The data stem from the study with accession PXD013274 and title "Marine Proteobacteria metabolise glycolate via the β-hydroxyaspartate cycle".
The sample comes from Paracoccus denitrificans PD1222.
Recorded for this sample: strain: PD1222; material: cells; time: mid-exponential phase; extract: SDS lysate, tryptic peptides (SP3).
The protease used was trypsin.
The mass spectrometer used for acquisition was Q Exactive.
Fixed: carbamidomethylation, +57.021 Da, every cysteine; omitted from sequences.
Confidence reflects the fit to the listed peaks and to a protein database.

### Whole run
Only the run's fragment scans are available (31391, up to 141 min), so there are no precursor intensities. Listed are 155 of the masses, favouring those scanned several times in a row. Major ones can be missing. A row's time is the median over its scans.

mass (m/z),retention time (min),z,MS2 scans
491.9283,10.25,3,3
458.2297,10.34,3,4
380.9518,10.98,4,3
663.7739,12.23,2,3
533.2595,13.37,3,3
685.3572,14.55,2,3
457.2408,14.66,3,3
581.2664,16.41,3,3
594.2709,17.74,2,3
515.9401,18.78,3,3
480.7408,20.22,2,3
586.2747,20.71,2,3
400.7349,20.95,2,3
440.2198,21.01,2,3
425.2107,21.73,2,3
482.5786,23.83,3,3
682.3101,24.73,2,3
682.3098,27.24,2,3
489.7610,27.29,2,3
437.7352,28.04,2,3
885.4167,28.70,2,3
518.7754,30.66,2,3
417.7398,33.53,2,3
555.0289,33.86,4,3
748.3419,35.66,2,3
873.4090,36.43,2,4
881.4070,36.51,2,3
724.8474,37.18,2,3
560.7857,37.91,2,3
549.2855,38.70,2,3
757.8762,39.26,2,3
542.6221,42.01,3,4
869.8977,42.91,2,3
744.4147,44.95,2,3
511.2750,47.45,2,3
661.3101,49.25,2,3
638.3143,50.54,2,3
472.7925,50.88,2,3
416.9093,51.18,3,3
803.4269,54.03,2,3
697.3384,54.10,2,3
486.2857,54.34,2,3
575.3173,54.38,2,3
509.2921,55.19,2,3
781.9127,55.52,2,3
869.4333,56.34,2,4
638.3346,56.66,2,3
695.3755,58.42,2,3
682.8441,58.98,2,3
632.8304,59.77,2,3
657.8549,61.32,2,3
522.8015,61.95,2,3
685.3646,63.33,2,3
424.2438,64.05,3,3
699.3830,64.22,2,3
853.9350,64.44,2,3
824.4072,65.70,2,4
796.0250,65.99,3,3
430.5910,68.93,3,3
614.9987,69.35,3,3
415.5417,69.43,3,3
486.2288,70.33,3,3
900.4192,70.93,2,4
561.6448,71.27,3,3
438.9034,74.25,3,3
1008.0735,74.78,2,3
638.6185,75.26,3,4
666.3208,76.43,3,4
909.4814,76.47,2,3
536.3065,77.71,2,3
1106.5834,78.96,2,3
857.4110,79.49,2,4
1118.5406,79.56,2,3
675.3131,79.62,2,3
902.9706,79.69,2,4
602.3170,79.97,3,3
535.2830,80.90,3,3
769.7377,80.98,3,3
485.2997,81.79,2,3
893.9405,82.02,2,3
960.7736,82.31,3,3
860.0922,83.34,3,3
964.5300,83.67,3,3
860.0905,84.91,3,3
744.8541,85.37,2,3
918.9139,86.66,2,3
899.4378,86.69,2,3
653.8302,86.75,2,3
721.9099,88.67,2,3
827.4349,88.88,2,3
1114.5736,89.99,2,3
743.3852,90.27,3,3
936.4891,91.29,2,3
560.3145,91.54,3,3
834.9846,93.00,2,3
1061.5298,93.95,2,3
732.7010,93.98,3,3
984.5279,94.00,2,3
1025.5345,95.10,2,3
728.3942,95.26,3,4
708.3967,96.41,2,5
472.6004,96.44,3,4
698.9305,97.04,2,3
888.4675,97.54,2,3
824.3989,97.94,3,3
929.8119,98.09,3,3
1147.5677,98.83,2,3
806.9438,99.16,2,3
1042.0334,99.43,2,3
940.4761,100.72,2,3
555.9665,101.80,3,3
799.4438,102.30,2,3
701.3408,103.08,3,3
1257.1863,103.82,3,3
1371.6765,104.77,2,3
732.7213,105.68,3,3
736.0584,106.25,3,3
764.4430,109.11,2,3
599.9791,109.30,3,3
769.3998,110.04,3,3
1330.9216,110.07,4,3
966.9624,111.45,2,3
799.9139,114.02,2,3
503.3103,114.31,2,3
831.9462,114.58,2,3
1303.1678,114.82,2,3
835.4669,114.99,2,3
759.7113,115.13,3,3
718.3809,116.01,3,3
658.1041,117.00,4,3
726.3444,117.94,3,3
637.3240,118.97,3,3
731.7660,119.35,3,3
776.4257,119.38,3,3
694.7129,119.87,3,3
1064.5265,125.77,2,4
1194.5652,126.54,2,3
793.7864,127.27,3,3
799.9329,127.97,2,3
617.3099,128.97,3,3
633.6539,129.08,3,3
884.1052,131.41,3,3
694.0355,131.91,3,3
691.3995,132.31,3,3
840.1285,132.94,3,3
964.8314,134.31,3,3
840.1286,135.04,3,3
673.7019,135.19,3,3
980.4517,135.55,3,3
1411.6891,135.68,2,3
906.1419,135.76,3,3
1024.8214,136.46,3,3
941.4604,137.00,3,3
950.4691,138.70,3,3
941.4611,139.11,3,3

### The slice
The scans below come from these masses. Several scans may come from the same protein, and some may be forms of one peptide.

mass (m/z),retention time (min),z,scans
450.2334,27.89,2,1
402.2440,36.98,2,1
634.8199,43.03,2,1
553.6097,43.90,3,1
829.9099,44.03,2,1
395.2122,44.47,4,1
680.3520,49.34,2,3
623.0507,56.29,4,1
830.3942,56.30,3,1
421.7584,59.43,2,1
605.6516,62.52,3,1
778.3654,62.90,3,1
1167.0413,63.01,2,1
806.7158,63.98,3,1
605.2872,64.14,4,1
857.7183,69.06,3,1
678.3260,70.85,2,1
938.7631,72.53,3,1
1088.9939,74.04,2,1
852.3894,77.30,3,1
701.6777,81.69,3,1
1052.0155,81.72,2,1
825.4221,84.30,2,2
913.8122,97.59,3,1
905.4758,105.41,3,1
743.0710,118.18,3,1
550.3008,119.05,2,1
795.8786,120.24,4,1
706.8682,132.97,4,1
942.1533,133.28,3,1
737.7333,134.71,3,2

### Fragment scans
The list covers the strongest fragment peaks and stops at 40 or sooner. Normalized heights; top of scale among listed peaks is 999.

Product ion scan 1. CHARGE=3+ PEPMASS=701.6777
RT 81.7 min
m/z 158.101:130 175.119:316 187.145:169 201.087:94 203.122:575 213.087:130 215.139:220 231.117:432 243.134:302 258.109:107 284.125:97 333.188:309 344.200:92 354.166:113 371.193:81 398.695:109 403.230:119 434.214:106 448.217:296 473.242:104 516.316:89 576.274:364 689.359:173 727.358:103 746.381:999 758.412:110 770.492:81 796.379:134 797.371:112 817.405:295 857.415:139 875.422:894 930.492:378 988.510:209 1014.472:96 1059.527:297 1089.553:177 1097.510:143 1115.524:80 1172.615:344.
Peptide call: QELLDQSAETLEGLQDSAR
Confidence: almost certain
Source protein: RNA polymerase-binding transcription factor DksA (dksA, A1AZG5)
Fragment matches: {"y(1)": 175.119, "y(3)": 333.188, "y(4)": 448.217, "y(5)": 576.274, "y(6)": 689.359, "y(7)": 746.381, "y(8)": 875.422, "y(9)": 988.510, "y(10)": 1089.553, "b(2)": 258.109, "b(3)": 371.193, "b(6)": 727.358, "b(9)": 1014.472, "b(10)": 1115.524, "y(8)-H2O": 857.415, "b(3)-NH3": 354.166, "b(7)-H2O": 796.379, "b(7)-NH3": 797.371, "b(10)-H2O": 1097.510, "internal-TL-CO": 187.145, "internal-AE": 201.087, "internal-TL": 215.139, "internal-EL": 243.134}

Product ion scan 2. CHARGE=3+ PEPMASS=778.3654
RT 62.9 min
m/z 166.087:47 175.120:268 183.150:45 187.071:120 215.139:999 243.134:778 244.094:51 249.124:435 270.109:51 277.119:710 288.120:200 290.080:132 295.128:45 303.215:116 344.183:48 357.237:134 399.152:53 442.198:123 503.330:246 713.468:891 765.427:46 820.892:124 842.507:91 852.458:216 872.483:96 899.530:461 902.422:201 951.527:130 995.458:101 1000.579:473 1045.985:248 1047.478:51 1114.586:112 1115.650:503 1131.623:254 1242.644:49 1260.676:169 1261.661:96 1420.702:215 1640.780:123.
Peptide call: IETGEYGYCEMTGEPISLKR
Confidence: almost certain
Source protein: RNA polymerase-binding transcription factor DksA (dksA, A1AZG5)
Fragment matches: {"y(1)": 175.120, "y(2)": 303.215, "y(4)": 503.330, "y(6)": 713.468, "y(6)^2": 357.237, "y(7)": 842.507, "y(8)": 899.530, "y(9)": 1000.579, "y(10)": 1131.623, "y(11)": 1260.676, "y(12)": 1420.702, "y(14)": 1640.780, "y(14)^2": 820.892, "y(15)^2": 902.422, "y(17)^2": 995.458, "y(18)^2": 1045.985, "b(2)": 243.134, "b(3)": 344.183, "y(10)-NH3": 1114.586, "y(11)-H2O": 1242.644, "a(2)": 215.139, "internal-GE": 187.071, "internal-ETG-H2O": 270.109, "internal-ETG": 288.120, "internal-CE": 290.080}

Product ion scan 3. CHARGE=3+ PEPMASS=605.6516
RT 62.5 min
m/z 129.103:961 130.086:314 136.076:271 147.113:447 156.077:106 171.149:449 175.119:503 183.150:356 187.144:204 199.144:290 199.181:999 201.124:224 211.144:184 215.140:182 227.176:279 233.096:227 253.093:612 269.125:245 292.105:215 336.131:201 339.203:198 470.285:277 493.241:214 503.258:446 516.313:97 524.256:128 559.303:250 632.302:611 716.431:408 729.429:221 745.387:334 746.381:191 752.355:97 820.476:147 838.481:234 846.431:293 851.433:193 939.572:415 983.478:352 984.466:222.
Peptide call: LDARPIATMTLEAQER
Confidence: highly likely
Source protein: RNA polymerase-binding transcription factor DksA (dksA, A1AZG5)
Fragment matches: {"y(1)": 175.119, "y(4)": 503.258, "y(5)": 632.302, "y(6)": 745.387, "y(7)": 846.431, "y(15)^2": 851.433, "b(8)": 838.481, "b(8)-H2O": 820.476, "a(2)": 201.124}

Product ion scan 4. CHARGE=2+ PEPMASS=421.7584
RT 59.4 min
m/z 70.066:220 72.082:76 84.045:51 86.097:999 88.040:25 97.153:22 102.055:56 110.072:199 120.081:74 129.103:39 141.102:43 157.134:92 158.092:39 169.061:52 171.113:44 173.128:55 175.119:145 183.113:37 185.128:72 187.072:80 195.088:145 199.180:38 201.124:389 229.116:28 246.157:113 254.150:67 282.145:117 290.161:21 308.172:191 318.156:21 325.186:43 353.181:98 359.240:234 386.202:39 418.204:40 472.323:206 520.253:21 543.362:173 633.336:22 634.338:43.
Peptide call: EGLALLAR
Confidence: almost certain
Source protein: Acetate kinase (ackA, A1B9S8)
Fragment matches: {"y(1)": 175.119, "y(2)": 246.157, "y(3)": 359.240, "y(4)": 472.323, "y(5)": 543.362, "b(2)": 187.072, "y(1)-NH3": 158.092, "b(2)-H2O": 169.061, "b(3)-H2O": 282.145, "b(4)-H2O": 353.181, "a(1)": 102.055, "internal-LA-CO": 157.134, "internal-GL": 171.113, "internal-LA": 185.128, "immonium E-H2O": 84.045, "immonium L/I": 86.097}

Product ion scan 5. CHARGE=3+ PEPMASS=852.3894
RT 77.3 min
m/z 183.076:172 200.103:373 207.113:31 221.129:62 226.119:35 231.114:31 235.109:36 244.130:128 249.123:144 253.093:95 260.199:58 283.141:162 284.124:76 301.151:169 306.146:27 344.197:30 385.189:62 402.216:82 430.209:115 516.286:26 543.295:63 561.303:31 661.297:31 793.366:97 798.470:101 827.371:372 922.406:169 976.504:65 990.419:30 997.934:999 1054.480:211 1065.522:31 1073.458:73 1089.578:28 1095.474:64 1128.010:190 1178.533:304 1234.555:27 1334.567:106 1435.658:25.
Peptide call: AQTFLPEDYRPAEDEPFMNER
Confidence: highly likely
Source protein: RNA polymerase-binding transcription factor DksA (dksA, A1AZG5)
Fragment matches: {"y(6)": 793.366, "y(7)": 922.406, "y(11)": 1334.567, "y(13)^2": 827.371, "y(16)^2": 997.934, "y(17)^2": 1054.480, "y(18)^2": 1128.010, "y(19)^2": 1178.533, "b(2)": 200.103, "b(3)": 301.151, "b(5)": 561.303, "b(2)-NH3": 183.076, "b(3)-H2O": 283.141, "b(3)-NH3": 284.124, "b(4)-H2O": 430.209, "b(5)-H2O": 543.295, "internal-TF-CO": 221.129, "internal-TF-H2O": 231.114, "internal-TF": 249.123, "internal-PEDYR": 661.297}

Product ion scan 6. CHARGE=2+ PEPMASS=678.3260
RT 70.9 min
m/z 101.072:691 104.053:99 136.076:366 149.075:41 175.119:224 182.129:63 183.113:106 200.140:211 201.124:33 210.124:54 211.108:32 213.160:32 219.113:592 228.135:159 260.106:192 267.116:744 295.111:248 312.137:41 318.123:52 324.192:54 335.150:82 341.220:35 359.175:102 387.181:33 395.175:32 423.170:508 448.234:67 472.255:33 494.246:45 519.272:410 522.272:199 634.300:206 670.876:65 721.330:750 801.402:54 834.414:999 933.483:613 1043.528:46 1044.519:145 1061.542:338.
Peptide call: YMQVLSDALCR
Confidence: almost certain
Source protein: Formyltetrahydrofolate deformylase (purU, A1B5A6)
Fragment matches: {"y(1)": 175.119, "y(2)": 335.150, "y(3)": 448.234, "y(4)": 519.272, "y(5)": 634.300, "y(6)": 721.330, "y(7)": 834.414, "y(8)": 933.483, "y(9)": 1061.542, "b(2)": 295.111, "b(3)": 423.170, "y(2)-NH3": 318.123, "y(9)-H2O": 1043.528, "y(9)-NH3": 1044.519, "y(9)-H2O^2": 522.272, "a(2)": 267.116, "a(3)": 395.175, "internal-LS-H2O": 183.113, "internal-QV-CO": 200.140, "internal-LS": 201.124, "internal-VL": 213.160, "internal-QV": 228.135, "internal-MQ": 260.106, "internal-QVL": 341.220, "internal-MQV": 359.175, "internal-MQVL": 472.255, "immonium Q": 101.072, "immonium M": 104.053, "immonium Y": 136.076}

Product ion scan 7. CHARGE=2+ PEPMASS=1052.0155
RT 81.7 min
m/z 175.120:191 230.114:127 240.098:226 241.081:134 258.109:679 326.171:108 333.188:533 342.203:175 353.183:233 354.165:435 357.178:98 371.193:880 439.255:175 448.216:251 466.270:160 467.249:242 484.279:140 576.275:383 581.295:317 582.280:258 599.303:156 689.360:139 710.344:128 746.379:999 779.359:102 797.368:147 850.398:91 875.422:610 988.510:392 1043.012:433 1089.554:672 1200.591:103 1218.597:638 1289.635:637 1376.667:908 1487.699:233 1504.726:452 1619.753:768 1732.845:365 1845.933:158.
Same neutral mass as scan 1, in a different charge state and at about the same time. Recurring here: that scan's y(3), y(4), y(5), y(6), y(7), y(8), y(9) and y(10).
Peptide call: QELLDQSAETLEGLQDSAR
Confidence: almost certain
Source protein: RNA polymerase-binding transcription factor DksA (dksA, A1AZG5)
Fragment matches: {"y(1)": 175.120, "y(3)": 333.188, "y(4)": 448.216, "y(5)": 576.275, "y(6)": 689.360, "y(7)": 746.379, "y(8)": 875.422, "y(9)": 988.510, "y(10)": 1089.554, "y(11)": 1218.597, "y(12)": 1289.635, "y(13)": 1376.667, "y(14)": 1504.726, "y(15)": 1619.753, "y(16)": 1732.845, "y(17)": 1845.933, "b(2)": 258.109, "b(3)": 371.193, "b(4)": 484.279, "b(5)": 599.303, "y(11)-H2O": 1200.591, "y(14)-NH3": 1487.699, "b(2)-H2O": 240.098, "b(2)-NH3": 241.081, "b(3)-H2O": 353.183, "b(3)-NH3": 354.165, "b(4)-H2O": 466.270, "b(4)-NH3": 467.249, "b(5)-H2O": 581.295, "b(5)-NH3": 582.280, "b(6)-NH3": 710.344, "b(7)-NH3": 797.368, "a(2)": 230.114, "prec-H2O^2": 1043.012, "internal-LLD": 342.203, "internal-LDQ": 357.178}

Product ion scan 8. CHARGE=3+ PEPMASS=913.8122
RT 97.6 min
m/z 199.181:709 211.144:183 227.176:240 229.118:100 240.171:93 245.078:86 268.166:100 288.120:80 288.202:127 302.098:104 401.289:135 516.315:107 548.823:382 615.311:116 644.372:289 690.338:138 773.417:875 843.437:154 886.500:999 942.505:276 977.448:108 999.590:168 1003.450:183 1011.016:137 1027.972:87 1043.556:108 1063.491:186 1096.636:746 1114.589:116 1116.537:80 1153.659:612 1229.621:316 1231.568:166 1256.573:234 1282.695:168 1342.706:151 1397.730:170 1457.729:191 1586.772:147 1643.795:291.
Peptide call: LIGATSHYVTADLDEGPIIEQDIIR
Confidence: almost certain
Source protein: Formyltetrahydrofolate deformylase (purU, A1B5A6)
Fragment matches: {"y(2)": 288.202, "y(3)": 401.289, "y(4)": 516.315, "y(5)": 644.372, "y(6)": 773.417, "y(7)": 886.500, "y(8)": 999.590, "y(9)": 1096.636, "y(9)^2": 548.823, "y(10)": 1153.659, "y(11)": 1282.695, "y(12)": 1397.730, "b(2)": 227.176, "b(8)": 843.437, "b(9)": 942.505, "b(10)": 1043.556, "b(11)": 1114.589, "b(12)": 1229.621, "b(12)^2": 615.311, "b(13)": 1342.706, "b(14)": 1457.729, "b(15)": 1586.772, "b(16)": 1643.795, "a(2)": 199.181, "internal-PI": 211.144, "internal-DL": 229.118, "internal-DE": 245.078, "internal-GPI": 268.166, "internal-TAD": 288.120, "internal-DEG": 302.098}

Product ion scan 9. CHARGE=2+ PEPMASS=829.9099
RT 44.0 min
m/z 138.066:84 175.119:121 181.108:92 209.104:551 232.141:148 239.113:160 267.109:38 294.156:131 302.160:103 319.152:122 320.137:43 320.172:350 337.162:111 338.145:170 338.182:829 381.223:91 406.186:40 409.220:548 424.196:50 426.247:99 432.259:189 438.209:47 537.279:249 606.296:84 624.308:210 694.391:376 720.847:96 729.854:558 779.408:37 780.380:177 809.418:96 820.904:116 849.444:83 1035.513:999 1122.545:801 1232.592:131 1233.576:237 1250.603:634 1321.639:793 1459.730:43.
Peptide call: VTHAQSPEDYVSLGR
Confidence: almost certain
Source protein: Formyltetrahydrofolate deformylase (purU, A1B5A6)
Fragment matches: {"y(1)": 175.119, "y(2)": 232.141, "y(4)": 432.259, "y(6)": 694.391, "y(7)": 809.418, "y(9)": 1035.513, "y(10)": 1122.545, "y(11)": 1250.603, "y(12)": 1321.639, "y(13)^2": 729.854, "y(14)^2": 780.380, "b(3)": 338.182, "b(4)": 409.220, "b(5)": 537.279, "b(6)": 624.308, "y(11)-H2O": 1232.592, "y(11)-NH3": 1233.576, "y(13)-H2O^2": 720.847, "b(3)-H2O": 320.172, "b(6)-H2O": 606.296, "a(4)": 381.223, "prec-H2O^2": 820.904, "internal-HA-CO": 181.108, "internal-HA": 209.104, "internal-TH": 239.113, "internal-HAQ": 337.162, "internal-HAQS": 424.196, "internal-THAQ": 438.209}

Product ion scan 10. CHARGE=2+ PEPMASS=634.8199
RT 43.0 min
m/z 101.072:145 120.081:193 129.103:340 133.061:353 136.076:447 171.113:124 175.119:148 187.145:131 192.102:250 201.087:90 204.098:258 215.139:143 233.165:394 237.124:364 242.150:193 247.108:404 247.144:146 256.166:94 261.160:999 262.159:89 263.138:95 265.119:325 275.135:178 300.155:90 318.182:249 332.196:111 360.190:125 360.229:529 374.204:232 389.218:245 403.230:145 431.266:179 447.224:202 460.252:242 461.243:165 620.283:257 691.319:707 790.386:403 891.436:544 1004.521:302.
Peptide call: YTLTVACPSTR
Confidence: almost certain
Source protein: Formyltetrahydrofolate deformylase (purU, A1B5A6)
Fragment matches: {"y(1)": 175.119, "y(4)": 460.252, "y(5)": 620.283, "y(6)": 691.319, "y(7)": 790.386, "y(8)": 891.436, "y(9)": 1004.521, "b(2)": 265.119, "b(2)-H2O": 247.108, "b(3)-H2O": 360.190, "b(4)-H2O": 461.243, "a(2)": 237.124, "internal-VA": 171.113, "internal-TL-CO": 187.145, "internal-TL": 215.139, "immonium Y": 136.076}

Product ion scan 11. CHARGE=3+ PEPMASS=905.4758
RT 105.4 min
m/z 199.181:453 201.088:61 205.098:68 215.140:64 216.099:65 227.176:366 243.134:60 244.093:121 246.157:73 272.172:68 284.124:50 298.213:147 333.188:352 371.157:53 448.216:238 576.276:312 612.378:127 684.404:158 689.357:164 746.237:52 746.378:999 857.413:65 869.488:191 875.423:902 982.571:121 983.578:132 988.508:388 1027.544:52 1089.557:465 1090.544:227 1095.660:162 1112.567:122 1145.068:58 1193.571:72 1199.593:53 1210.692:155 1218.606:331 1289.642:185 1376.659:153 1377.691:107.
Relative to scan 7, this peptide measures about 611.39 Da heavier. The peaks in common include scan 7's y(6), y(7), y(8), y(9), y(10), y(11), y(12) and y(13). Moved by the same mass: scan 7's b(2) to 869.488 (b(7) here), b(3) to 982.571 (b(8) here), b(4) to 1095.660 (b(9) here), b(5) to 1210.692 (b(10) here).
Peptide call: LIAWKQELLDQSAETLEGLQDSAR
Confidence: almost certain
Source protein: RNA polymerase-binding transcription factor DksA (dksA, A1AZG5)
Fragment matches: {"y(2)": 246.157, "y(3)": 333.188, "y(4)": 448.216, "y(5)": 576.276, "y(6)": 689.357, "y(7)": 746.378, "y(8)": 875.423, "y(9)": 988.508, "y(10)": 1089.557, "y(11)": 1218.606, "y(12)": 1289.642, "y(13)": 1376.659, "b(2)": 227.176, "b(3)": 298.213, "b(5)": 612.378, "b(7)": 869.488, "b(8)": 982.571, "b(9)": 1095.660, "b(10)": 1210.692, "y(4)-NH3^2": 216.099, "y(8)-H2O": 857.413, "a(2)": 199.181, "internal-AE": 201.088, "internal-TL": 215.140, "internal-EL": 243.134, "internal-DQ": 244.093, "b(8) iso1": 983.578}

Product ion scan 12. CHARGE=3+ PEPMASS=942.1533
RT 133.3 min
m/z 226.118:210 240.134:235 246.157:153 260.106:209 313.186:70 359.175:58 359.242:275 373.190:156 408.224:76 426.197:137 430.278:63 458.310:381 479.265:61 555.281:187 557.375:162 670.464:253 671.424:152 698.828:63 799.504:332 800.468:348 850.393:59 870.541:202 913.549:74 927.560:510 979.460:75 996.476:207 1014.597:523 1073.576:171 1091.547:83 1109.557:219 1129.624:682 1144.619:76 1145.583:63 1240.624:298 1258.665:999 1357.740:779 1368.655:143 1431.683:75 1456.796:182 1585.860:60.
Peptide call: ENKPQAEAQLMQVVEDSGAELVVLAR
Confidence: almost certain
Source protein: Formyltetrahydrofolate deformylase (purU, A1B5A6)
Fragment matches: {"y(2)": 246.157, "y(3)": 359.242, "y(4)": 458.310, "y(5)": 557.375, "y(6)": 670.464, "y(7)": 799.504, "y(8)": 870.541, "y(9)": 927.560, "y(10)": 1014.597, "y(11)": 1129.624, "y(12)": 1258.665, "y(13)": 1357.740, "y(14)": 1456.796, "b(9)": 996.476, "b(10)": 1109.557, "b(10)^2": 555.281, "b(12)": 1368.655, "b(4)-H2O^2": 226.118, "b(8)-H2O": 850.393, "b(8)-NH3^2": 426.197, "b(9)-NH3": 979.460, "b(10)-H2O": 1091.547, "internal-MQ": 260.106, "internal-AQL": 313.186, "internal-MQV": 359.175, "internal-QLM": 373.190}

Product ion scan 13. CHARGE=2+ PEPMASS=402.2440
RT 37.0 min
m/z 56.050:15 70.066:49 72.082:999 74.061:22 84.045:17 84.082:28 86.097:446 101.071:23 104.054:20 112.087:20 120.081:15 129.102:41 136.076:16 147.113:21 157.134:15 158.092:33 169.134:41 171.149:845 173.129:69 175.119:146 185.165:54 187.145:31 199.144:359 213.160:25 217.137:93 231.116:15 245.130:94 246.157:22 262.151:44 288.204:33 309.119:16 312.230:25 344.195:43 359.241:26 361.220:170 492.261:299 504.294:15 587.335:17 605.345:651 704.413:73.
Peptide call: VVIMVSR
Confidence: almost certain
Source protein: Formyltetrahydrofolate deformylase (purU, A1B5A6)
Fragment matches: {"y(1)": 175.119, "y(2)": 262.151, "y(3)": 361.220, "y(4)": 492.261, "y(5)": 605.345, "y(6)": 704.413, "b(2)": 199.144, "b(3)": 312.230, "y(1)-NH3": 158.092, "y(3)-NH3": 344.195, "y(5)-H2O": 587.335, "a(2)": 171.149, "internal-VI-CO": 185.165, "internal-VI": 213.160, "internal-IM-CO": 217.137, "internal-MV": 231.116, "internal-IM": 245.130, "immonium V": 72.082, "immonium L/I": 86.097, "immonium M": 104.054, "immonium R-NH3": 112.087}

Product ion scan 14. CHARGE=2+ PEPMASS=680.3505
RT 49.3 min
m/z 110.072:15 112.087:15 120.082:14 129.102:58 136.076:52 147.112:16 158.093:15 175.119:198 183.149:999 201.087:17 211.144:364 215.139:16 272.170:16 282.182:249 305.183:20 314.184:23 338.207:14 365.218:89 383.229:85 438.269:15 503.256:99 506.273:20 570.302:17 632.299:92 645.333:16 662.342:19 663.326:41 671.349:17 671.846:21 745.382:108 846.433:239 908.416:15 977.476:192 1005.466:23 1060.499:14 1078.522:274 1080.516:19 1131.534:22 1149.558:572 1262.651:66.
Against scan 3, the neutral mass is about 455.25 Da lighter. The peaks in common include scan 3's y(1), y(4), y(5), y(6) and y(7). Moved by the same mass: that scan's b(8) to 383.229 (b(4) here).
Peptide call: PIATMTLEAQER
Confidence: almost certain
Source protein: RNA polymerase-binding transcription factor DksA (dksA, A1AZG5)
Fragment matches: {"y(1)": 175.119, "y(4)": 503.256, "y(5)": 632.299, "y(6)": 745.382, "y(7)": 846.433, "y(8)": 977.476, "y(9)": 1078.522, "y(10)": 1149.558, "y(11)": 1262.651, "b(2)": 211.144, "b(3)": 282.182, "b(4)": 383.229, "y(1)-NH3": 158.093, "y(9)-H2O": 1060.499, "b(4)-H2O": 365.218, "a(2)": 183.149, "prec-H2O^2": 671.349, "prec-NH3^2": 671.846, "internal-EA": 201.087, "internal-TL": 215.139, "immonium R-NH3": 112.087}

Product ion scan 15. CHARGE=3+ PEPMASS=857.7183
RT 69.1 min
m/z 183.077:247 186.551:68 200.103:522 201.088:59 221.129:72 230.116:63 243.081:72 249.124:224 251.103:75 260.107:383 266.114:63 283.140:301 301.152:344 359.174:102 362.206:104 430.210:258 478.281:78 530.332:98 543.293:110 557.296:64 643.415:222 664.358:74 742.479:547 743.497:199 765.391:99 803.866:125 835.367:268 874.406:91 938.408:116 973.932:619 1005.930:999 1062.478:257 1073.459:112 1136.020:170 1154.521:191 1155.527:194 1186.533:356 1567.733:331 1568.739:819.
Compared with scan 5, the neutral mass is about 15.99 Da heavier. Shared peaks include scan 5's b(2) and b(3). Moved by the same mass, divided by the ion's charge: scan 5's y(7) to 938.408, y(13)^2 to 835.367, y(16)^2 to 1005.930, y(17)^2 to 1062.478, y(18)^2 to 1136.020.
Peptide call: AQTFLPEDYRPAEDEPFM[+15.9949]NER
Confidence: highly likely
Source protein: RNA polymerase-binding transcription factor DksA (dksA, A1AZG5)
Fragment matches: {"y(7)": 938.408, "y(13)^2": 835.367, "y(16)^2": 1005.930, "y(17)^2": 1062.478, "y(18)^2": 1136.020, "y(19)^2": 1186.533, "b(2)": 200.103, "b(3)": 301.152, "y(7)-CH4SO": 874.406, "y(16)-CH4SO^2": 973.932, "b(2)-NH3": 183.077, "b(3)-H2O": 283.140, "b(4)-H2O": 430.210, "b(5)-H2O": 543.293, "internal-AE": 201.088, "internal-TF-CO": 221.129, "internal-QT": 230.116, "internal-TF": 249.124}

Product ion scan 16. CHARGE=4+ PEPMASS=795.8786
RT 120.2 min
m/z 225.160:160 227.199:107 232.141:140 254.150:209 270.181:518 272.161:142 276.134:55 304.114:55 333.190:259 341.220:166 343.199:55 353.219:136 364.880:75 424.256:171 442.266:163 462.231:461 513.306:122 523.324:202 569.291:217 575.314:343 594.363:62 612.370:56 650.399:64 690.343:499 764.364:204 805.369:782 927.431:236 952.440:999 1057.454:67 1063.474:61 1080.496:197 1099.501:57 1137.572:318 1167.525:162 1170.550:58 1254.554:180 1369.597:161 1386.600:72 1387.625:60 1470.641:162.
Peptide call: GIVATVAGFLAEHGCNITDSSQFDDIETGR
Confidence: almost certain
Source protein: Formyltetrahydrofolate deformylase (purU, A1B5A6)
Fragment matches: {"y(2)": 232.141, "y(3)": 333.190, "y(4)": 462.231, "y(5)": 575.314, "y(6)": 690.343, "y(7)": 805.369, "y(8)": 952.440, "y(9)": 1080.496, "y(10)": 1167.525, "y(11)": 1254.554, "y(12)": 1369.597, "y(13)": 1470.641, "b(3)": 270.181, "b(4)": 341.220, "b(5)": 442.266, "b(7)": 612.370, "y(9)-NH3": 1063.474, "b(5)-H2O": 424.256, "b(6)-H2O": 523.324, "b(7)-H2O": 594.363, "internal-VAT-H2O": 254.150, "internal-VAT": 272.161, "internal-QF": 276.134, "internal-TDS": 304.114, "internal-ATVA": 343.199}

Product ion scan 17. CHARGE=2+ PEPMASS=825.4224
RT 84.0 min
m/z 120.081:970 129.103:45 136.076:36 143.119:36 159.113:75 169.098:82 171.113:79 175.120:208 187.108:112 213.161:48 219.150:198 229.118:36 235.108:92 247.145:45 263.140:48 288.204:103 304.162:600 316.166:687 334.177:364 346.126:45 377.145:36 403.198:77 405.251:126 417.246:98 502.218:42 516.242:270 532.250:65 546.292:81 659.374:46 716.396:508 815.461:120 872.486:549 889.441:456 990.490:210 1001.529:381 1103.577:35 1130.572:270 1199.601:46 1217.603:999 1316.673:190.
Peptide call: VSFVSEEGVGLEELR
Confidence: almost certain
Source protein: Formyltetrahydrofolate deformylase (purU, A1B5A6)
Fragment matches: {"y(1)": 175.120, "y(2)": 288.204, "y(3)": 417.246, "y(4)": 546.292, "y(5)": 659.374, "y(6)": 716.396, "y(7)": 815.461, "y(8)": 872.486, "y(9)": 1001.529, "y(10)": 1130.572, "y(11)": 1217.603, "y(12)": 1316.673, "b(2)": 187.108, "b(3)": 334.177, "y(11)-H2O": 1199.601, "b(2)-H2O": 169.098, "b(3)-H2O": 316.166, "a(2)": 159.113, "internal-GL-CO": 143.119, "internal-GL": 171.113, "internal-FV-CO": 219.150, "internal-SF": 235.108, "internal-FV": 247.145, "internal-SEE": 346.126, "immonium F": 120.081}

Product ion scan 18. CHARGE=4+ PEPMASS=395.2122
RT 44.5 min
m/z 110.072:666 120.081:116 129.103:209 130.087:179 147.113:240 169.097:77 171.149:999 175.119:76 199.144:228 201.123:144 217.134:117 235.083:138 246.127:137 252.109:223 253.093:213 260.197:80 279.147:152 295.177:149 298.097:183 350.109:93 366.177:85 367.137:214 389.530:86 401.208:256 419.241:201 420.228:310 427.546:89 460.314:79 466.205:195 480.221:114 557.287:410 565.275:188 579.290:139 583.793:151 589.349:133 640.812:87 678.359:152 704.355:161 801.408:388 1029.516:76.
Peptide call: VVVNHDIPFHCIK
Confidence: almost certain
Source protein: Formyltetrahydrofolate deformylase (purU, A1B5A6)
Fragment matches: {"y(1)": 147.113, "y(2)": 260.197, "y(3)": 420.228, "y(4)": 557.287, "y(4)^2": 279.147, "y(5)": 704.355, "y(6)": 801.408, "y(6)^2": 401.208, "y(8)": 1029.516, "y(9)^2": 583.793, "y(9)^3": 389.530, "y(10)^2": 640.812, "y(10)^3": 427.546, "b(2)": 199.144, "y(1)-H2O": 129.103, "y(1)-NH3": 130.087, "a(2)": 171.149, "internal-NH": 252.109, "internal-HD": 253.093, "internal-HC": 298.097, "internal-HDI": 366.177, "internal-NHD": 367.137, "internal-VNHD": 466.205, "internal-NHDI": 480.221, "immonium H": 110.072, "immonium F": 120.081}

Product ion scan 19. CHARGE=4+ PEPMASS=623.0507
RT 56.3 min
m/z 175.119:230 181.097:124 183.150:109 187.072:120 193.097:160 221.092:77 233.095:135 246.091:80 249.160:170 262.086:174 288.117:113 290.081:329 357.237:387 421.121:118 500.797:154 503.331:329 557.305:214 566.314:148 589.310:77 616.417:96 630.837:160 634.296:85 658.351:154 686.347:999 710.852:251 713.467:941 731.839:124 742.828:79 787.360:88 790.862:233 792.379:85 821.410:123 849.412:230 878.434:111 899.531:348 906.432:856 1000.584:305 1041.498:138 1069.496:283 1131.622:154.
Relative to scan 2, the neutral mass is about 156.10 Da heavier. Recurring here: that scan's y(1), y(4), y(6), y(6)^2, y(8), y(9) and y(10).
Peptide call: RIETGEYGYCEMTGEPISLKR
Confidence: almost certain
Source protein: RNA polymerase-binding transcription factor DksA (dksA, A1AZG5)
Fragment matches: {"y(1)": 175.119, "y(4)": 503.331, "y(5)": 616.417, "y(6)": 713.467, "y(6)^2": 357.237, "y(8)": 899.531, "y(9)": 1000.584, "y(9)^2": 500.797, "y(10)": 1131.622, "y(10)^2": 566.314, "y(11)^2": 630.837, "y(12)^2": 710.852, "y(13)^2": 792.379, "b(5)": 557.305, "b(6)": 686.347, "b(7)": 849.412, "b(8)": 906.432, "b(9)": 1069.496, "a(6)": 658.351, "a(8)": 878.434, "a(9)": 1041.498, "internal-GE": 187.072, "internal-YG-CO": 193.097, "internal-YG": 221.092, "internal-MT": 233.095, "internal-CE-CO": 262.086, "internal-CE": 290.081, "internal-CEM": 421.121}

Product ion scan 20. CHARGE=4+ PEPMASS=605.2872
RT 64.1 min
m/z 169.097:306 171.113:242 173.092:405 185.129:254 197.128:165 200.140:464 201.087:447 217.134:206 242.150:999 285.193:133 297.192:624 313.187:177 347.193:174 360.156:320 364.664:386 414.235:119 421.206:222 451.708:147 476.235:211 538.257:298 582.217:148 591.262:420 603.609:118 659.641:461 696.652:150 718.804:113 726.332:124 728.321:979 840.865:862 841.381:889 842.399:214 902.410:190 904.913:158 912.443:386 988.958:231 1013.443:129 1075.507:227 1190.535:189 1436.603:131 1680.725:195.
Peptide call: AGLAEPAKPFDMDYAIHDEAEK
Confidence: almost certain
Source protein: Formyltetrahydrofolate deformylase (purU, A1B5A6)
Fragment matches: {"y(3)": 347.193, "y(4)": 476.235, "y(5)": 591.262, "y(6)": 728.321, "y(6)^2": 364.664, "y(7)^2": 421.206, "y(8)": 912.443, "y(9)": 1075.507, "y(9)^2": 538.257, "y(10)": 1190.535, "y(12)": 1436.603, "y(12)^2": 718.804, "y(14)": 1680.725, "y(14)^2": 840.865, "y(15)^2": 904.913, "y(15)^3": 603.609, "y(17)^2": 988.958, "y(17)^3": 659.641, "y(19)^3": 726.332, "b(3)": 242.150, "b(4)": 313.187, "a(4)": 285.193, "internal-PA": 169.097, "internal-GL": 171.113, "internal-AE-CO": 173.092, "internal-LA": 185.129, "internal-AK": 200.140, "internal-AE": 201.087, "internal-PAK": 297.192, "internal-PFD": 360.156}

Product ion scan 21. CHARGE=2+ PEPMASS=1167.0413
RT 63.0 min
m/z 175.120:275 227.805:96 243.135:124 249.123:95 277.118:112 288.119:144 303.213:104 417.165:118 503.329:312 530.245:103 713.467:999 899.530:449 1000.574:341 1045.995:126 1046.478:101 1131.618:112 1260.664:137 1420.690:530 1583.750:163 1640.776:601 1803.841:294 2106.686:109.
Same neutral mass as scan 2, at another charge and at about the same time. The peaks in common include that scan's y(4), y(6), y(8), y(9), y(10), y(11), y(12) and y(14).
Peptide call: IETGEYGYCEMTGEPISLKR
Confidence: almost certain
Source protein: RNA polymerase-binding transcription factor DksA (dksA, A1AZG5)
Fragment matches: {"y(1)": 175.120, "y(2)": 303.213, "y(4)": 503.329, "y(6)": 713.467, "y(8)": 899.530, "y(9)": 1000.574, "y(10)": 1131.618, "y(11)": 1260.664, "y(12)": 1420.690, "y(13)": 1583.750, "y(14)": 1640.776, "y(15)": 1803.841, "b(2)": 243.135, "b(5)": 530.245, "internal-ETG": 288.119}

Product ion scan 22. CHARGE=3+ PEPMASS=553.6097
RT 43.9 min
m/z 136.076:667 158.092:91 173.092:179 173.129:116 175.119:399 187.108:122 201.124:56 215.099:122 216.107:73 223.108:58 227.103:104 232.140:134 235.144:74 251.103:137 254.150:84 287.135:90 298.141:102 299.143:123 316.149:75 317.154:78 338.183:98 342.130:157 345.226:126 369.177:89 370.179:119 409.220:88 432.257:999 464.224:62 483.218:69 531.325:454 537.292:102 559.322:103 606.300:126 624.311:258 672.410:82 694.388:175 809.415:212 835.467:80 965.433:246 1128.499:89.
The same neutral mass as scan 9, in a different charge state and at about the same time. Recurring here: scan 9's b(3), b(4), b(6), y(1), y(2), y(4), y(6) and y(7).
Peptide call: VTHAQSPEDYVSLGR
Confidence: almost certain
Source protein: Formyltetrahydrofolate deformylase (purU, A1B5A6)
Fragment matches: {"y(1)": 175.119, "y(2)": 232.140, "y(3)": 345.226, "y(4)": 432.257, "y(5)": 531.325, "y(6)": 694.388, "y(7)": 809.415, "b(2)": 201.124, "b(3)": 338.183, "b(4)": 409.220, "b(6)": 624.311, "b(9)": 965.433, "b(9)^2": 483.218, "b(10)": 1128.499, "y(1)-NH3": 158.092, "b(6)-H2O": 606.300, "a(2)": 173.129, "internal-VS": 187.108, "internal-PE": 227.103, "internal-AQS": 287.135, "internal-PED": 342.130, "immonium Y": 136.076}

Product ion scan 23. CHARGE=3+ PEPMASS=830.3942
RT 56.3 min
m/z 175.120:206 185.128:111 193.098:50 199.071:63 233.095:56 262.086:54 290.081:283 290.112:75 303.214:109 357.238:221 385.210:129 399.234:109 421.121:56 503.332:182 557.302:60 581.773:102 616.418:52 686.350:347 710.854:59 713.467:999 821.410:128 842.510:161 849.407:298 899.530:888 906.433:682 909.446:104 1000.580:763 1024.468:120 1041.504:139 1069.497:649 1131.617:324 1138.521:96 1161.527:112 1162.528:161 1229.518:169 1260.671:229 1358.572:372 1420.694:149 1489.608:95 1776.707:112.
Same neutral mass as scan 19, in a different charge state and at about the same time. Recurring here: that scan's y(4), y(5), y(6), y(6)^2, y(8), y(9), y(10) and y(12)^2.
Peptide call: RIETGEYGYCEMTGEPISLKR
Confidence: highly likely
Source protein: RNA polymerase-binding transcription factor DksA (dksA, A1AZG5)
Fragment matches: {"y(1)": 175.120, "y(2)": 303.214, "y(4)": 503.332, "y(5)": 616.418, "y(6)": 713.467, "y(6)^2": 357.238, "y(7)": 842.510, "y(8)": 899.530, "y(9)": 1000.580, "y(10)": 1131.617, "y(11)": 1260.671, "y(12)": 1420.694, "y(12)^2": 710.854, "b(3)": 399.234, "b(5)": 557.302, "b(6)": 686.350, "b(7)": 849.407, "b(8)": 906.433, "b(9)": 1069.497, "b(10)": 1229.518, "b(11)": 1358.572, "b(12)": 1489.608, "b(15)": 1776.707, "a(7)": 821.410, "a(9)": 1041.504, "internal-MT": 233.095, "internal-CE-CO": 262.086, "internal-CE": 290.081, "internal-CEM": 421.121}

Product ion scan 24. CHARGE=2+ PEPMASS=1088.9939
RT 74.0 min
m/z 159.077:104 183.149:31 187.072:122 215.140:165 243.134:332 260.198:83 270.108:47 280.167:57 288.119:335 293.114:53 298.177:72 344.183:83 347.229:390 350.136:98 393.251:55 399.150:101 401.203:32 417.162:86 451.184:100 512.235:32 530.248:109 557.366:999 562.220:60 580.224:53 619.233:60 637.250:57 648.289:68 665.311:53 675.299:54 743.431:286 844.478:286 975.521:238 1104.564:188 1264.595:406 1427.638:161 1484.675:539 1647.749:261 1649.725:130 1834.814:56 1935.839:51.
Relative to scan 21, the neutral mass is about 156.09 Da lighter. Shared peaks include scan 21's b(2) and b(5). Shifted by that mass: scan 21's y(4) to 347.229 (y(3) here), y(6) to 557.366 (y(5) here), y(8) to 743.431 (y(7) here), y(9) to 844.478 (y(8) here), y(10) to 975.521 (y(9) here).
Peptide call: IETGEYGYCEMTGEPISLK
Confidence: almost certain
Source protein: RNA polymerase-binding transcription factor DksA (dksA, A1AZG5)
Fragment matches: {"y(2)": 260.198, "y(3)": 347.229, "y(5)": 557.366, "y(7)": 743.431, "y(8)": 844.478, "y(9)": 975.521, "y(10)": 1104.564, "y(11)": 1264.595, "y(13)": 1484.675, "y(14)": 1647.749, "b(2)": 243.134, "b(3)": 344.183, "b(4)": 401.203, "b(5)": 530.248, "b(5)-H2O": 512.235, "b(6)-H2O": 675.299, "a(2)": 215.140, "internal-TG": 159.077, "internal-GE": 187.072, "internal-ETG-H2O": 270.108, "internal-PIS-H2O": 280.167, "internal-ETG": 288.119, "internal-EY": 293.114, "internal-PIS": 298.177, "internal-GEY": 350.136, "internal-ETGE": 417.162, "internal-TGEY": 451.184}

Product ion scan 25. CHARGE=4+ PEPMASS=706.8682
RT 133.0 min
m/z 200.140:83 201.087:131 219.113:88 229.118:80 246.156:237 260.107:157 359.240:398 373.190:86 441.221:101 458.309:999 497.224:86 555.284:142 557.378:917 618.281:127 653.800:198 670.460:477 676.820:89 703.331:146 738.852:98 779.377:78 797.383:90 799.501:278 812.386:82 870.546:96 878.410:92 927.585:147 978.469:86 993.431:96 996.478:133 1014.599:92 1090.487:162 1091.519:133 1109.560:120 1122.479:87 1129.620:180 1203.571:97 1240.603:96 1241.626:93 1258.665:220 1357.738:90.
Same neutral mass as scan 12, in a different charge state and at about the same time. The peaks in common include scan 12's y(5), y(6), y(7), y(8), y(10), y(11), y(12) and y(13).
Peptide call: ENKPQAEAQLMQVVEDSGAELVVLAR
Confidence: almost certain
Source protein: Formyltetrahydrofolate deformylase (purU, A1B5A6)
Fragment matches: {"y(2)": 246.156, "y(3)": 359.240, "y(4)": 458.309, "y(5)": 557.378, "y(6)": 670.460, "y(7)": 799.501, "y(8)": 870.546, "y(10)": 1014.599, "y(11)": 1129.620, "y(12)": 1258.665, "y(13)": 1357.738, "b(7)": 797.383, "b(9)": 996.478, "b(10)": 1109.560, "b(10)^2": 555.284, "b(11)": 1240.603, "y(12)-NH3": 1241.626, "b(7)-H2O": 779.377, "b(9)-H2O": 978.469, "internal-AE": 201.087, "internal-VE": 229.118, "internal-MQ": 260.107, "internal-QLM": 373.190}
Likely also present: ETLDHSIMYIFAVALEDGGWHHER (4+), giving y(3) 441.221, y(8) 993.431, b(9) 1090.487, y(9) 1122.479, b(10) 1203.571

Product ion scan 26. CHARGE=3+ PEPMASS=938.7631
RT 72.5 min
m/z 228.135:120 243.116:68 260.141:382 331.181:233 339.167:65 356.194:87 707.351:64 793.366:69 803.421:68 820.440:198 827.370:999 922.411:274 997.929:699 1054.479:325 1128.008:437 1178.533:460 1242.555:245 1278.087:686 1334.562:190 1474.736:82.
Against scan 5, the neutral mass is about 259.12 Da heavier. The peaks in common include scan 5's y(6), y(7), y(11), y(13)^2, y(16)^2, y(17)^2, y(18)^2 and y(19)^2. Shifted by that mass: scan 5's b(5) to 820.440 (b(7) here).
Peptide call: MKAQTFLPEDYRPAEDEPFMNER
Confidence: highly likely
Source protein: RNA polymerase-binding transcription factor DksA (dksA, A1AZG5)
Fragment matches: {"y(6)": 793.366, "y(7)": 922.411, "y(11)": 1334.562, "y(13)^2": 827.370, "y(16)^2": 997.929, "y(17)^2": 1054.479, "y(18)^2": 1128.008, "y(19)^2": 1178.533, "y(20)^2": 1242.555, "y(21)^2": 1278.087, "b(2)": 260.141, "b(3)": 331.181, "b(6)": 707.351, "b(7)": 820.440, "b(2)-NH3": 243.116, "b(7)-NH3": 803.421}

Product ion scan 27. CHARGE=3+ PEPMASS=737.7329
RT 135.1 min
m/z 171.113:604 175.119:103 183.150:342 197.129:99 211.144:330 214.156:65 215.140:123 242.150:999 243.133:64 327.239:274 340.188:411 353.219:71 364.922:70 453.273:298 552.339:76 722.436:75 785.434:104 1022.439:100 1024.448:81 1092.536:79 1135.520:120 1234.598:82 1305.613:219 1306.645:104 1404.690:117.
Peptide call: IGALPIEIVAVISNHMDYQK
Confidence: highly likely
Source protein: Formyltetrahydrofolate deformylase (purU, A1B5A6)
Fragment matches: {"y(8)": 1022.439, "y(9)": 1135.520, "y(10)": 1234.598, "y(11)": 1305.613, "y(12)": 1404.690, "b(2)": 171.113, "b(3)": 242.150, "a(3)": 214.156, "internal-LP-CO": 183.150, "internal-LP": 211.144, "internal-IE-CO": 215.140, "internal-IE": 243.133, "internal-PIE": 340.188, "internal-LPIE": 453.273, "internal-PIEIV": 552.339}

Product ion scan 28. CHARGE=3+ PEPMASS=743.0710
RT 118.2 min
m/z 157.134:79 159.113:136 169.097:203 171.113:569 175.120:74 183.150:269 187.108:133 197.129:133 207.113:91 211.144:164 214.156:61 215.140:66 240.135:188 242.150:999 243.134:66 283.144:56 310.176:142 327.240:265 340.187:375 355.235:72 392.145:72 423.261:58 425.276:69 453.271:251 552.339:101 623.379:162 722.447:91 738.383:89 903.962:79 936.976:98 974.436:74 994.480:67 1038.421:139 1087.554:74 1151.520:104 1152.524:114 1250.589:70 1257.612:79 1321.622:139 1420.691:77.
Compared with scan 27, the neutral mass is about 16.01 Da heavier. Recurring here: scan 27's b(2) and b(3). Shifted by that mass: scan 27's y(9) to 1151.520, y(10) to 1250.589, y(11) to 1321.622, y(12) to 1420.691.
Peptide call: IGALPIEIVAVISNHM[+15.9949]DYQK
Confidence: highly likely
Source protein: Formyltetrahydrofolate deformylase (purU, A1B5A6)
Fragment matches: {"y(8)": 1038.421, "y(9)": 1151.520, "y(10)": 1250.589, "y(11)": 1321.622, "y(12)": 1420.691, "y(16)^2": 936.976, "b(2)": 171.113, "b(3)": 242.150, "b(4)": 355.235, "y(8)-CH4SO": 974.436, "a(3)": 214.156, "a(4)": 327.240, "internal-PIE": 340.187, "internal-LPIE": 453.271, "internal-PIEIV": 552.339, "internal-PIEIVA": 623.379, "y(9) iso1": 1152.524}

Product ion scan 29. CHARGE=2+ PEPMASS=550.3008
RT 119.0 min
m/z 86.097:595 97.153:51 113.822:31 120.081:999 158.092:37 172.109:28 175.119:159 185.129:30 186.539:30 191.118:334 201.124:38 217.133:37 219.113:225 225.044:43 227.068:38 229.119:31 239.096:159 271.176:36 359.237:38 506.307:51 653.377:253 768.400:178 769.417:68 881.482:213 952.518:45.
Peptide call: FALDFFALR
Confidence: almost certain
Source protein: Acetate kinase (ackA, A1B9S8)
Fragment matches: {"y(1)": 175.119, "y(3)": 359.237, "y(4)": 506.307, "y(5)": 653.377, "y(6)": 768.400, "y(7)": 881.482, "y(8)": 952.518, "b(2)": 219.113, "y(1)-NH3": 158.092, "y(2)-NH3": 271.176, "a(2)": 191.118, "internal-AL": 185.129, "internal-LD-CO": 201.124, "internal-LD": 229.119, "immonium L/I": 86.097, "immonium F": 120.081}

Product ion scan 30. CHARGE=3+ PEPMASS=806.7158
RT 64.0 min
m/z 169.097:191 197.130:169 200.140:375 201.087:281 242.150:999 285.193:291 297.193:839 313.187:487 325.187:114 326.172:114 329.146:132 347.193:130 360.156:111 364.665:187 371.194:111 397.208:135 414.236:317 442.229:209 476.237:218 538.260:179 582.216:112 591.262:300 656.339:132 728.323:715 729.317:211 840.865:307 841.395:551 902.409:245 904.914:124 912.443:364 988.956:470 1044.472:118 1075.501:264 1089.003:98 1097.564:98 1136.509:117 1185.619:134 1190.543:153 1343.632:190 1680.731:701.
The same neutral mass as scan 20, in a different charge state and at about the same time. Recurring here: that scan's y(8), y(9), y(9)^2, y(10), y(14), y(14)^2, y(15)^2 and y(17)^2.
Peptide call: AGLAEPAKPFDMDYAIHDEAEK
Confidence: almost certain
Source protein: Formyltetrahydrofolate deformylase (purU, A1B5A6)
Fragment matches: {"y(3)": 347.193, "y(4)": 476.237, "y(5)": 591.262, "y(6)": 728.323, "y(6)^2": 364.665, "y(8)": 912.443, "y(9)": 1075.501, "y(9)^2": 538.260, "y(10)": 1190.543, "y(14)": 1680.731, "y(14)^2": 840.865, "y(15)^2": 904.914, "y(17)^2": 988.956, "y(19)^2": 1089.003, "b(3)": 242.150, "b(4)": 313.187, "b(5)": 442.229, "b(11)": 1097.564, "b(13)": 1343.632, "b(21)^2": 1136.509, "y(18)-H2O^2": 1044.472, "a(4)": 285.193, "a(5)": 414.236, "internal-PA": 169.097, "internal-AK": 200.140, "internal-AE": 201.087, "internal-PAK": 297.193, "internal-PFD": 360.156, "internal-GLAE": 371.194, "internal-PAKPFD": 656.339}

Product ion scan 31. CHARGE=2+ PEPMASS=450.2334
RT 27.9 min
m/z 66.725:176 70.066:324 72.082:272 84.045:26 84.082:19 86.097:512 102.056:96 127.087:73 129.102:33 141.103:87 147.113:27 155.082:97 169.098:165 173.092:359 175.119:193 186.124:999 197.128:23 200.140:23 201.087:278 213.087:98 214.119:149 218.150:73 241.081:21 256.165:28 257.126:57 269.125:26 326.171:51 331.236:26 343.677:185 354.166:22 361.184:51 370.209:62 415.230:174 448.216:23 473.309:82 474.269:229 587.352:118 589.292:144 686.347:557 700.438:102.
Peptide call: NVPDLADR
Confidence: almost certain
Source protein: RNA polymerase-binding transcription factor DksA (dksA, A1AZG5)
Fragment matches: {"y(1)": 175.119, "y(3)": 361.184, "y(4)": 474.269, "y(5)": 589.292, "y(6)": 686.347, "y(6)^2": 343.677, "b(2)": 214.119, "a(2)": 186.124, "internal-VP": 197.128, "internal-PD": 213.087, "internal-PDL": 326.171, "immonium P": 70.066, "immonium V": 72.082, "immonium L/I": 86.097}
Likely also present: AEINAALAK (2+), giving y(1) 147.113, b(2) 201.087, y(2) 218.150, y(3) 331.236, y(5) 473.309, y(6) 587.352, y(7) 700.438

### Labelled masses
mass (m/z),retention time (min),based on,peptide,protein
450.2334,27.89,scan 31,NVPDLADR,dksA
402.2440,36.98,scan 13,VVIMVSR,purU
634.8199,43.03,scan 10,YTLTVACPSTR,purU
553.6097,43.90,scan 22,VTHAQSPEDYVSLGR,purU
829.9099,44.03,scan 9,VTHAQSPEDYVSLGR,purU
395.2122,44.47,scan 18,VVVNHDIPFHCIK,purU
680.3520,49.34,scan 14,PIATMTLEAQER,dksA
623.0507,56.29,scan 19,RIETGEYGYCEMTGEPISLKR,dksA
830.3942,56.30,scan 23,RIETGEYGYCEMTGEPISLKR,dksA
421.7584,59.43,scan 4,EGLALLAR,ackA
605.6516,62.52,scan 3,LDARPIATMTLEAQER,dksA
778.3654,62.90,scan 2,IETGEYGYCEMTGEPISLKR,dksA
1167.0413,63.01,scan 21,IETGEYGYCEMTGEPISLKR,dksA
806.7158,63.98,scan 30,AGLAEPAKPFDMDYAIHDEAEK,purU
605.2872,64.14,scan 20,AGLAEPAKPFDMDYAIHDEAEK,purU
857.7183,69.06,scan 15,AQTFLPEDYRPAEDEPFM[+15.9949]NER,dksA
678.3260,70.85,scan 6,YMQVLSDALCR,purU
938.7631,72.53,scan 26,MKAQTFLPEDYRPAEDEPFMNER,dksA
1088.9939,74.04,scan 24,IETGEYGYCEMTGEPISLK,dksA
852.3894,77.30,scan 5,AQTFLPEDYRPAEDEPFMNER,dksA
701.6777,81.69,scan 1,QELLDQSAETLEGLQDSAR,dksA
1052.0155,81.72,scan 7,QELLDQSAETLEGLQDSAR,dksA
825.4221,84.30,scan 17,VSFVSEEGVGLEELR,purU
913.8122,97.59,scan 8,LIGATSHYVTADLDEGPIIEQDIIR,purU
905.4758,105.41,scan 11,LIAWKQELLDQSAETLEGLQDSAR,dksA
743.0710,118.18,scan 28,IGALPIEIVAVISNHM[+15.9949]DYQK,purU
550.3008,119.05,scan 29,FALDFFALR,ackA
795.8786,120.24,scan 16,GIVATVAGFLAEHGCNITDSSQFDDIETGR,purU
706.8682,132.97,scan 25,ENKPQAEAQLMQVVEDSGAELVVLAR,purU
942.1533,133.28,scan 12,ENKPQAEAQLMQVVEDSGAELVVLAR,purU
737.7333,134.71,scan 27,IGALPIEIVAVISNHMDYQK,purU

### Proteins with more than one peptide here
- Scans 1, 2, 3, 5, 7, 11, 14, 15, 19, 21, 23, 24, 26 and 31: 10 peptides of RNA polymerase-binding transcription factor DksA (dksA, A1AZG5). These scans cover residues 1-23, 32-63 and 93-129 of its 140 residues.
- Scans 4 and 29: 2 peptides of Acetate kinase (ackA, A1B9S8). These scans cover residues 23-30 and 292-300 of its 367 residues.
- Scans 6, 8, 9, 10, 12, 13, 16, 17, 18, 20, 22, 25, 27, 28 and 30: 11 peptides of Formyltetrahydrofolate deformylase (purU, A1B5A6). These scans cover residues 4-44, 49-85, 88-94, 108-140, 144-180 and 213-252 of its 294 residues.